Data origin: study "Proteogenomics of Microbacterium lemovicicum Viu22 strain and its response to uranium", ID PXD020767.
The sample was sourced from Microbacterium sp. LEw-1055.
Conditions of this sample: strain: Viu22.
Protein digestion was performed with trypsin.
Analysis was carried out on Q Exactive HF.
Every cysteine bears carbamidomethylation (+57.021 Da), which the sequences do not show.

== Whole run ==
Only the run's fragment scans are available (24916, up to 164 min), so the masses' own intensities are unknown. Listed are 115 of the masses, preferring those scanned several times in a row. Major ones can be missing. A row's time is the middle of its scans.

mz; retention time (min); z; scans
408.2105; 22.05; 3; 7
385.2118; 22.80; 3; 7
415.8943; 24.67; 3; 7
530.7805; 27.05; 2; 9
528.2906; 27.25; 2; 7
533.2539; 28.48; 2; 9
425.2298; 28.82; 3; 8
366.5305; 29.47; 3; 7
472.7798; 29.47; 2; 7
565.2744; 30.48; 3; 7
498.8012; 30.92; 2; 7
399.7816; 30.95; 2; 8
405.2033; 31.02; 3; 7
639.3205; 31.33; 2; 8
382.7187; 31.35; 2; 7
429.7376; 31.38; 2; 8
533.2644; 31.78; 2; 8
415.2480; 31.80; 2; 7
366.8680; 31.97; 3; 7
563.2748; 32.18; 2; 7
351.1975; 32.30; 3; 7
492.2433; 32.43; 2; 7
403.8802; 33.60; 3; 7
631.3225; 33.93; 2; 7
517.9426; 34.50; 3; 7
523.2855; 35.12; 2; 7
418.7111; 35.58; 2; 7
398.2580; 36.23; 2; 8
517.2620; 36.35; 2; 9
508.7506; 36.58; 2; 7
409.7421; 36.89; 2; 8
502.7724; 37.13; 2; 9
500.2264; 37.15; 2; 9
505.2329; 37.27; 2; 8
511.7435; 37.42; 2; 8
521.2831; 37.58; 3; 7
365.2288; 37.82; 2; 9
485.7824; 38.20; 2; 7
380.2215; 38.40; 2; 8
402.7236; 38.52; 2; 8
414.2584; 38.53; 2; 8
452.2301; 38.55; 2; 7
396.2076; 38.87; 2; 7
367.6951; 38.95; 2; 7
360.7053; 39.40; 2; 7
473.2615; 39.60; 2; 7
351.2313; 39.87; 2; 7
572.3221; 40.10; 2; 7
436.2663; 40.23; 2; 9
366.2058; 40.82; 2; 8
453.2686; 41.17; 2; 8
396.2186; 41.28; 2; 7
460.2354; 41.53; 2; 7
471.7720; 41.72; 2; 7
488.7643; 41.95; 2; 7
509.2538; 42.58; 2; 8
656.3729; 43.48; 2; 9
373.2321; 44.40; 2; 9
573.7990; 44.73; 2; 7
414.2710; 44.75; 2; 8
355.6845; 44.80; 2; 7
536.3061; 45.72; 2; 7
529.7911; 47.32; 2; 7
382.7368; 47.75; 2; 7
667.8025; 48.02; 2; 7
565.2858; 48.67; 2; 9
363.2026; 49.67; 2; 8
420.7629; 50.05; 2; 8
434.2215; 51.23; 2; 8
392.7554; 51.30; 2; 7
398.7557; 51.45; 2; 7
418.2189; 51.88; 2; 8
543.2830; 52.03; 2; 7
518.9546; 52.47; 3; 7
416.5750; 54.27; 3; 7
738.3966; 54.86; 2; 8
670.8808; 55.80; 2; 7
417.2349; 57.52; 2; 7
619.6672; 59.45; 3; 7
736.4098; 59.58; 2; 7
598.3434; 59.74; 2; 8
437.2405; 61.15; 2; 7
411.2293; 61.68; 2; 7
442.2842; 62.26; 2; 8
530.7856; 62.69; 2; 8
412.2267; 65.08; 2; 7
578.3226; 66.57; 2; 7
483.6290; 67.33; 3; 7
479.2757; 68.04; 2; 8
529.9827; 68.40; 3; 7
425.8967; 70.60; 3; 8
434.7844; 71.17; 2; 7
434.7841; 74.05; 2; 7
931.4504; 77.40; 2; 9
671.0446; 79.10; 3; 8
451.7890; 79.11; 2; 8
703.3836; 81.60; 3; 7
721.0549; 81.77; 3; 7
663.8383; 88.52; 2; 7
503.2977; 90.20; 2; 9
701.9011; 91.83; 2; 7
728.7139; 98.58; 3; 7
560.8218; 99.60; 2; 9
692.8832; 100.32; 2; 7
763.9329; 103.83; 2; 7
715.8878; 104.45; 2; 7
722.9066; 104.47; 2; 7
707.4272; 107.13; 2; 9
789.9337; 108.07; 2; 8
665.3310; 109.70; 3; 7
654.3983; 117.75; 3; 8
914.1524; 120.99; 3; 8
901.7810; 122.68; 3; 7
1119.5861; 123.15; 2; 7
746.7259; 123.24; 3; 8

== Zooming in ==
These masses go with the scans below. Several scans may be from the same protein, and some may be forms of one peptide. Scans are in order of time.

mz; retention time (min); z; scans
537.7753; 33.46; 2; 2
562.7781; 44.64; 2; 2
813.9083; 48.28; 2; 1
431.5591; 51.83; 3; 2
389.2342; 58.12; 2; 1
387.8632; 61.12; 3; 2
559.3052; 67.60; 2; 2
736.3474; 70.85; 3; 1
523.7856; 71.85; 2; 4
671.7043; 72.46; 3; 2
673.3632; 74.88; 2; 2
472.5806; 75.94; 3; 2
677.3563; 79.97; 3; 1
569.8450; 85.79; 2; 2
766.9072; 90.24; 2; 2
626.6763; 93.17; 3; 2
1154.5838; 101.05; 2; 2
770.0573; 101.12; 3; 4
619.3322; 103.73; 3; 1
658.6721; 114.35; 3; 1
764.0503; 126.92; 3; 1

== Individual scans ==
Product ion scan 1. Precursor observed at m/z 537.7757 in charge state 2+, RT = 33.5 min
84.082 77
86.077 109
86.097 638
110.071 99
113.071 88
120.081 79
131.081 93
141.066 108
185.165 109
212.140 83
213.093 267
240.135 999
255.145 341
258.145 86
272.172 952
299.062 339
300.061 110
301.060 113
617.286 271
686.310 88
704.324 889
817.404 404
Sequences that fit:
1. GTVLSSEEPR (0.90)
Assignments: 86.097 immonium L/I, 131.081 a(2), 141.066 b(2)-H2O, 240.135 b(3)-H2O, 255.145 y(2)-NH3, 258.145 b(3), 272.172 y(2), 617.286 y(5), 686.310 y(6)-H2O, 704.324 y(6), 817.404 y(7)

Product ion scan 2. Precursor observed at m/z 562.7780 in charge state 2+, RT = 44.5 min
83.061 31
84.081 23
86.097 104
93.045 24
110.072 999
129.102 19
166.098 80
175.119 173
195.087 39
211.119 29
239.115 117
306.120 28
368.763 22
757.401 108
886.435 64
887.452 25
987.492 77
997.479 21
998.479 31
Sequences that fit:
1. HTEGPEWLR (0.99)
Assignments: 86.097 immonium L/I, 110.072 immonium H, 175.119 y(1), 211.119 a(2), 239.115 b(2), 757.401 y(6), 886.435 y(7), 987.492 y(8)

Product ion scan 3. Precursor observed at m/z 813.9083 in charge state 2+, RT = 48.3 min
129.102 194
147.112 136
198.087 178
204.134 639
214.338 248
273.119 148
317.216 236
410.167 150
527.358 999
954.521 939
Sequences that fit:
1. GGTGSQANPGDGTPLLGK (0.90)
Assignments: 129.102 y(1)-H2O, 147.112 y(1), 198.087 b(3)-H2O, 204.134 y(2), 273.119 b(4), 317.216 y(3), 527.358 y(5), 954.521 y(10)

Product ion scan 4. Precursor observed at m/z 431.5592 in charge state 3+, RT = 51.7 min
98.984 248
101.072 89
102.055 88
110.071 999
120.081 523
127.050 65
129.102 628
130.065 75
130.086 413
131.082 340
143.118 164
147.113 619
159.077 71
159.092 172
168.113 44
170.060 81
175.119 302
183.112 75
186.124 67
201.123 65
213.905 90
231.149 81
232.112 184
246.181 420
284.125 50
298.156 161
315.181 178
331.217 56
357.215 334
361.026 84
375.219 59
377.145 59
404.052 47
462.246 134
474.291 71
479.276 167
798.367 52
Sequences that fit:
1. KWFQDNVEVK (0.99)
Assignments: 101.072 immonium Q, 102.055 immonium E, 120.081 immonium F, 129.102 y(1)-H2O, 130.086 y(1)-NH3, 147.113 y(1), 159.092 immonium W, 246.181 y(2), 298.156 b(2)-NH3, 315.181 b(2), 357.215 y(3)-H2O, 375.219 y(3), 462.246 b(3), 474.291 y(4)

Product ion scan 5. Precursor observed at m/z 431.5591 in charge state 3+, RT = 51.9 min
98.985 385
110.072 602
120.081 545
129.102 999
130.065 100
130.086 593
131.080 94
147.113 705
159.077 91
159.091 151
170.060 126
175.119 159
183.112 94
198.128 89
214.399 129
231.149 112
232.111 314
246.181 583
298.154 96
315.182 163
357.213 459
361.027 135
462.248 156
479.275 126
Same precursor as scan 4 and at about the same time. Recurring here: that scan's b(2), b(3), y(1) and y(2).
Sequences that fit:
1. KWFQDNVEVK (0.90)
Assignments: 120.081 immonium F, 129.102 y(1)-H2O, 130.086 y(1)-NH3, 147.113 y(1), 159.091 immonium W, 246.181 y(2), 298.154 b(2)-NH3, 315.182 b(2), 357.213 y(3)-H2O, 462.248 b(3)

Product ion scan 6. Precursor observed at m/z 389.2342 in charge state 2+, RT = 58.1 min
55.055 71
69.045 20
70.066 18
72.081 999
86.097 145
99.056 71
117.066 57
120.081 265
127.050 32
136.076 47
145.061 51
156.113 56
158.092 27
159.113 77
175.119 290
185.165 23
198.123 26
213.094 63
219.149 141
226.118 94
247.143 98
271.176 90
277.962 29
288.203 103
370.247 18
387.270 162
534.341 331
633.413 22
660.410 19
Sequences that fit:
1. GSVFVIR (0.99)
Assignments: 72.081 immonium V, 86.097 immonium L/I, 117.066 a(2), 120.081 immonium F, 127.050 b(2)-H2O, 145.061 b(2), 158.092 y(1)-NH3, 175.119 y(1), 219.149 int(VF-CO), 226.118 b(3)-H2O, 247.143 int(VF), 271.176 y(2)-NH3, 288.203 y(2), 370.247 y(3)-NH3, 387.270 y(3), 534.341 y(4), 633.413 y(5)

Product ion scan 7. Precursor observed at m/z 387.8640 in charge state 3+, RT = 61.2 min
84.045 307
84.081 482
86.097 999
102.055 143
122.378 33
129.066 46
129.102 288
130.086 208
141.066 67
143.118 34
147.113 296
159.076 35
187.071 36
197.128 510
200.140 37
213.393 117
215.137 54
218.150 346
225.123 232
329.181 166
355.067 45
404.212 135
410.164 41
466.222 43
Sequences that fit:
1. TGKSEPQTDAK (0.75)
2. other (0.25)
Source protein: DNA 3'-5' helicase (DC432_09910, A0A2T7WFX3, Microbacterium testaceum), if the peptide is right
Assignments: 84.045 immonium E-H2O, 84.081 immonium K-NH3, 102.055 immonium E, 129.102 y(1)-H2O, 130.086 y(1)-NH3, 141.066 b(2)-H2O, 147.113 y(1), 159.076 b(2), 200.140 y(2)-H2O, 218.150 y(2)

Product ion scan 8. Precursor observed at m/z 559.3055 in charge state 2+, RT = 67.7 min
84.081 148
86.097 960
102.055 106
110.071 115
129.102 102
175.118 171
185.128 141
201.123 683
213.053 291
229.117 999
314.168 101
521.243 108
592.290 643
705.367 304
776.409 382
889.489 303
Sequences that fit:
1. VELAIAMSGAR (0.99)
Assignments: 86.097 immonium L/I, 102.055 immonium E, 175.118 y(1), 185.128 int(LA), 201.123 a(2), 229.117 b(2), 314.168 int(ELA), 521.243 y(5), 592.290 y(6), 705.367 y(7), 776.409 y(8), 889.489 y(9)

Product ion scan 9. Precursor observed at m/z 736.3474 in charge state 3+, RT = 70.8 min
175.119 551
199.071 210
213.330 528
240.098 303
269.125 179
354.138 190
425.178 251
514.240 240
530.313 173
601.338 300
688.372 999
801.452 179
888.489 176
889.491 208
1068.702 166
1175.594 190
Sequences that fit:
1. EQNAEQGFQASESLSANLQR (0.90)
Assignments: 175.119 y(1), 240.098 b(2)-H2O, 354.138 b(3)-H2O, 425.178 b(4)-H2O, 530.313 y(4), 601.338 y(5), 688.372 y(6), 801.452 y(7), 888.489 y(8), 1175.594 y(11)

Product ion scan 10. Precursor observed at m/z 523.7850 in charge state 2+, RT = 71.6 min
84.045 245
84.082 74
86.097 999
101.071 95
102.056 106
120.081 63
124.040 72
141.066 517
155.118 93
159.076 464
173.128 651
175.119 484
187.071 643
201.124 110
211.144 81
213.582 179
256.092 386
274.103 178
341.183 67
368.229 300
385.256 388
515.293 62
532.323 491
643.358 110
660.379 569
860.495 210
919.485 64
Sequences that fit:
1. GESIQFPLR (0.99)
Source protein: Peptidyl-prolyl cis-trans isomerase (DC432_01980, A0A147F800, Microbacterium testaceum)
Assignments: 84.045 immonium E-H2O, 86.097 immonium L/I, 101.071 immonium Q, 102.056 immonium E, 120.081 immonium F, 159.076 a(2), 173.128 int(SI-CO), 175.119 y(1), 187.071 b(2), 201.124 int(SI), 211.144 int(PL), 256.092 b(3)-H2O, 274.103 b(3), 368.229 y(3)-NH3, 385.256 y(3), 515.293 y(4)-NH3, 532.323 y(4), 643.358 y(5)-NH3, 660.379 y(5), 860.495 y(7)

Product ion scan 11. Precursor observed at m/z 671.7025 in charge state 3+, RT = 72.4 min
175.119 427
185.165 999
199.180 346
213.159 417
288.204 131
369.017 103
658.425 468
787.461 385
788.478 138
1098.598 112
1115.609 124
Sequences that fit:
1. LVIERDTVDGQEGTLVLR (0.90)
Assignments: 175.119 y(1), 185.165 a(2), 213.159 b(2), 288.204 y(2), 658.425 y(6), 787.461 y(7), 1098.598 b(10)

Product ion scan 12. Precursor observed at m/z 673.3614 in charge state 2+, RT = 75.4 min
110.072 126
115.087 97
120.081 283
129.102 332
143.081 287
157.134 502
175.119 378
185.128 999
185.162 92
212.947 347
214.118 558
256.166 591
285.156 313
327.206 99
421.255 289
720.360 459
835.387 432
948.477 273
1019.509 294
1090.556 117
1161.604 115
Sequences that fit:
1. IAAAAIDSPDVFR (0.99)
Assignments: 115.087 int(AA-CO), 120.081 immonium F, 143.081 int(AA), 157.134 a(2), 175.119 y(1), 185.128 b(2), 214.118 int(AAA), 256.166 b(3), 285.156 int(AAAA), 327.206 b(4), 421.255 y(3), 720.360 y(6), 835.387 y(7), 948.477 y(8), 1019.509 y(9), 1090.556 y(10), 1161.604 y(11)

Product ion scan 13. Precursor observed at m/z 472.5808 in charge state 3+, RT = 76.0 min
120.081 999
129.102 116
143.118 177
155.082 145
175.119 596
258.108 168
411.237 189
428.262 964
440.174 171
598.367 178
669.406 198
Sequences that fit:
1. EAADAAFAAAVPGVR (0.90)
Assignments: 120.081 immonium F, 155.082 int(PG), 175.119 y(1), 258.108 int(AAD), 411.237 y(4)-NH3, 428.262 y(4), 440.174 b(5)-H2O, 598.367 y(6), 669.406 y(7)

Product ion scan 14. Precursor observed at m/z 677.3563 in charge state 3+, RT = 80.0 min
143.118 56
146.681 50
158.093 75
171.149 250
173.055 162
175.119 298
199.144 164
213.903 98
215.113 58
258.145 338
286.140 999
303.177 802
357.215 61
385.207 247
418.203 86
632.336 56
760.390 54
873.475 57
Sequences that fit:
1. DGLVVVSDDRTLQLTDAGR (0.99)
Assignments: 158.093 y(1)-NH3, 171.149 int(VV-CO), 173.055 b(2), 175.119 y(1), 199.144 int(VV), 215.113 y(2)-NH3, 258.145 a(3), 286.140 b(3), 303.177 y(3), 357.215 a(4), 385.207 b(4), 418.203 y(4), 632.336 y(6), 760.390 y(7), 873.475 y(8)

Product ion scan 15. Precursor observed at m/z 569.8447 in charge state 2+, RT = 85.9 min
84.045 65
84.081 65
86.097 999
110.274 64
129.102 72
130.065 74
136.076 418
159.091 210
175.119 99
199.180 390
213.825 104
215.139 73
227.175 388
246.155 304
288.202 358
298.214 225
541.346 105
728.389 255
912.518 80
Sequences that fit:
1. IIAIPVEDLR (0.99)
Assignments: 84.045 immonium E-H2O, 86.097 immonium L/I, 175.119 y(1), 199.180 a(2), 227.175 b(2), 288.202 y(2), 298.214 b(3), 728.389 y(6), 912.518 y(8)

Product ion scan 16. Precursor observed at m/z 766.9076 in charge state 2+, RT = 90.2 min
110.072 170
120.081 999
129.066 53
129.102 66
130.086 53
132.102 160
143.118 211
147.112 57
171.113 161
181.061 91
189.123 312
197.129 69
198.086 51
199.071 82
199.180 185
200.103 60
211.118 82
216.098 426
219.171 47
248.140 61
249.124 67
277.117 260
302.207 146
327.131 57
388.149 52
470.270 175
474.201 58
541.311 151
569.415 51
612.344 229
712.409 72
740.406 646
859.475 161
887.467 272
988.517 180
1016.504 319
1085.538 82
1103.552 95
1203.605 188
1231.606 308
Sequences that fit:
1. ARLEAAQFESQLGI (0.99)
Assignments: 120.081 immonium F, 132.102 y(1), 171.113 y(2)-H2O, 189.123 y(2), 198.086 int(SQ-H2O), 200.103 int(AQ), 211.118 b(2)-NH3, 216.098 int(SQ), 249.124 int(FE-CO), 277.117 int(FE), 302.207 y(3), 470.270 b(4), 541.311 b(5), 612.344 b(6), 712.409 a(7), 740.406 b(7), 859.475 a(8), 887.467 b(8), 988.517 a(9), 1016.504 b(9), 1085.538 b(10)-H2O, 1103.552 b(10), 1203.605 a(11), 1231.606 b(11)

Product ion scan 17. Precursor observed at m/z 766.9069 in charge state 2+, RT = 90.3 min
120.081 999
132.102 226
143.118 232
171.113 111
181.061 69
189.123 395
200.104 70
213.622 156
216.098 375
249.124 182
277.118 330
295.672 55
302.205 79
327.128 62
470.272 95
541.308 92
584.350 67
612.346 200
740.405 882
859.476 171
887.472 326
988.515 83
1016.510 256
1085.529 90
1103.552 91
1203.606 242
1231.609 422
The same precursor as scan 16 and at about the same time. Shared peaks include that scan's b(7), b(8), b(9), b(10), b(11), y(1), y(2) and y(3).
Sequences that fit:
1. ARLEAAQFESQLGI (0.99)
Assignments: 120.081 immonium F, 132.102 y(1), 171.113 y(2)-H2O, 189.123 y(2), 200.104 int(AQ), 216.098 int(SQ), 249.124 int(FE-CO), 277.118 int(FE), 302.205 y(3), 470.272 b(4), 541.308 b(5), 584.350 a(6), 612.346 b(6), 740.405 b(7), 859.476 a(8), 887.472 b(8), 988.515 a(9), 1016.510 b(9), 1085.529 b(10)-H2O, 1103.552 b(10), 1203.606 a(11), 1231.609 b(11)

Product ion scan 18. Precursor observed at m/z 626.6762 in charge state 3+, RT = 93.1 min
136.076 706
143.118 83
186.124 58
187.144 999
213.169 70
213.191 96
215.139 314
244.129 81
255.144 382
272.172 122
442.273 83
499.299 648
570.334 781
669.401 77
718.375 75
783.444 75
Sequences that fit:
1. TLVDKDIFYNVAGGLPR (0.90)
Assignments: 136.076 immonium Y, 187.144 a(2), 215.139 b(2), 244.129 int(DK), 255.144 y(2)-NH3, 272.172 y(2), 442.273 y(4), 499.299 y(5), 570.334 y(6), 669.401 y(7), 783.444 y(8)

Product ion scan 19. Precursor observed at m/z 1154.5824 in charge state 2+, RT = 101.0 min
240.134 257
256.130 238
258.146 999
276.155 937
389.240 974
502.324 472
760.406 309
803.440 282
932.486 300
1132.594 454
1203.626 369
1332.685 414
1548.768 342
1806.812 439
Sequences that fit:
1. YREQLLETVAETDEELLEK (0.99)
Assignments: 258.146 y(2)-H2O, 276.155 y(2), 389.240 y(3), 502.324 y(4), 760.406 y(6), 803.440 b(6), 932.486 b(7), 1132.594 b(9), 1203.626 b(10), 1332.685 b(11), 1548.768 b(13), 1806.812 b(15)

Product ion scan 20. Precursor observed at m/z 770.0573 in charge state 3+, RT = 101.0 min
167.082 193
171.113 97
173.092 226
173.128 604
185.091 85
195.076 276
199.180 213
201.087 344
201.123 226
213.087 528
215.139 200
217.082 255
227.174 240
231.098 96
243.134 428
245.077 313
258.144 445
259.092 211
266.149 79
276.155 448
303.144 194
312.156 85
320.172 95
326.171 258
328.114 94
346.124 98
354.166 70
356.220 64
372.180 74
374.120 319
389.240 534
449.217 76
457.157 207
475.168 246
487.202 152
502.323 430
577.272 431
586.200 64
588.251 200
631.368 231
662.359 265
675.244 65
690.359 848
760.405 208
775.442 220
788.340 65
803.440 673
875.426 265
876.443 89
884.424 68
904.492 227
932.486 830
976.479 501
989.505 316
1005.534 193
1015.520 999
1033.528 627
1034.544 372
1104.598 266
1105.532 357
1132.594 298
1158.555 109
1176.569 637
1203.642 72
The same neutral mass as scan 19, at another charge and at about the same time. Recurring here: scan 19's b(6), b(7), b(9), b(10), y(2), y(3), y(4) and y(6).
Sequences that fit:
1. YREQLLETVAETDEELLEK (0.99)
Assignments: 171.113 int(VA), 173.092 int(AE-CO), 173.128 int(TV-CO), 199.180 int(LL-CO), 201.087 int(AE), 201.123 int(TV), 213.087 int(ET-H2O), 215.139 int(LE-CO), 217.082 int(TD), 227.174 int(LL), 231.098 int(ET), 243.134 int(LE), 245.077 int(DE), 258.144 y(2)-H2O, 259.092 int(EE), 276.155 y(2), 303.144 b(2)-NH3, 320.172 b(2), 328.114 int(ETD-H2O), 346.124 int(ETD), 356.220 int(LLE), 374.120 int(DEE), 389.240 y(3), 449.217 b(3), 475.168 int(ETDE), 487.202 int(DEEL), 502.323 y(4), 577.272 b(4), 631.368 y(5), 662.359 a(5), 690.359 b(5), 760.405 y(6), 775.442 a(6), 803.440 b(6), 875.426 y(7), 904.492 a(7), 932.486 b(7), 976.479 y(8), 1005.534 a(8), 1015.520 b(8)-H2O, 1033.528 b(8), 1104.598 a(9), 1105.532 y(9), 1132.594 b(9), 1158.555 y(10)-H2O, 1176.569 y(10), 1203.642 b(10)

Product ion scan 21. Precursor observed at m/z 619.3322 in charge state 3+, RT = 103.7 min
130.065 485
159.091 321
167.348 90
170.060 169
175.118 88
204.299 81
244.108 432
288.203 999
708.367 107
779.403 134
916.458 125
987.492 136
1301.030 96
Sequences that fit:
1. WGILATGGIAHAFASDLR (0.90)
Assignments: 159.091 immonium W, 175.118 y(1), 244.108 b(2), 288.203 y(2), 708.367 y(6), 779.403 y(7), 916.458 y(8), 987.492 y(9)

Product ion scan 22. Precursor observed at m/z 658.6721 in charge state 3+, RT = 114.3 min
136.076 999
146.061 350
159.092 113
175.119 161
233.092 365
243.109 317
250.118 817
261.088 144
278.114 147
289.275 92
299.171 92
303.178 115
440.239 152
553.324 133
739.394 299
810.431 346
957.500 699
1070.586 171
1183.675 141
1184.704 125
Sequences that fit:
1. NYDGVGGQLLFAWLHQR (0.99)
Assignments: 136.076 immonium Y, 159.092 immonium W, 175.119 y(1), 243.109 int(GGQ), 250.118 a(2), 261.088 b(2)-NH3, 278.114 b(2), 299.171 int(GQL), 303.178 y(2), 440.239 y(3), 553.324 y(4), 739.394 y(5), 810.431 y(6), 957.500 y(7), 1070.586 y(8), 1183.675 y(9)

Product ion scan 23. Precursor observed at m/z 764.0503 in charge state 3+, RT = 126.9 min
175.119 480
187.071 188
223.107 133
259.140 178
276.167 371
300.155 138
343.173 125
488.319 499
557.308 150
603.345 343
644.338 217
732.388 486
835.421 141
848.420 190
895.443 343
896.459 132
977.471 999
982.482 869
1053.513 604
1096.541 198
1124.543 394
Sequences that fit:
1. RADTLSFGEFLASYEDLVTR (0.99)
Assignments: 175.119 y(1), 187.071 int(AD), 259.140 y(2)-NH3, 276.167 y(2), 343.173 b(3), 488.319 y(4), 557.308 b(5), 603.345 y(5), 644.338 b(6), 732.388 y(6), 848.420 b(8), 895.443 y(7), 977.471 b(9), 982.482 y(8), 1053.513 y(9), 1096.541 a(10), 1124.543 b(10)

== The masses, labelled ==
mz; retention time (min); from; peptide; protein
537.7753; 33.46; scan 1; GTVLSSEEPR; -
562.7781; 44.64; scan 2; HTEGPEWLR; -
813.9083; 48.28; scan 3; GGTGSQANPGDGTPLLGK; -
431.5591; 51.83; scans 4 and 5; KWFQDNVEVK; -
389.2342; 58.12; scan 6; GSVFVIR; -
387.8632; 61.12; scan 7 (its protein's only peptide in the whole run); TGKSEPQTDAK (uncertain); DNA 3'-5' helicase (A0A2T7WFX3), if the peptide is right (rests on one peptide)
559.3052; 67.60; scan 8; VELAIAMSGAR; -
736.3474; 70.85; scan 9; EQNAEQGFQASESLSANLQR; -
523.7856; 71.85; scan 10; GESIQFPLR; Peptidyl-prolyl cis-trans isomerase (A0A147F800)
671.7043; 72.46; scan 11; LVIERDTVDGQEGTLVLR; -
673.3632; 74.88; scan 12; IAAAAIDSPDVFR; -
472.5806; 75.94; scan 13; EAADAAFAAAVPGVR; -
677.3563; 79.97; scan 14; DGLVVVSDDRTLQLTDAGR; -
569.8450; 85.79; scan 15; IIAIPVEDLR; -
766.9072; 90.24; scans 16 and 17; ARLEAAQFESQLGI; -
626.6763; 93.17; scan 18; TLVDKDIFYNVAGGLPR; -
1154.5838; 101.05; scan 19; YREQLLETVAETDEELLEK; -
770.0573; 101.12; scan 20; YREQLLETVAETDEELLEK; -
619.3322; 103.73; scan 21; WGILATGGIAHAFASDLR; -
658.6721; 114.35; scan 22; NYDGVGGQLLFAWLHQR; -
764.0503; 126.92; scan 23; RADTLSFGEFLASYEDLVTR; -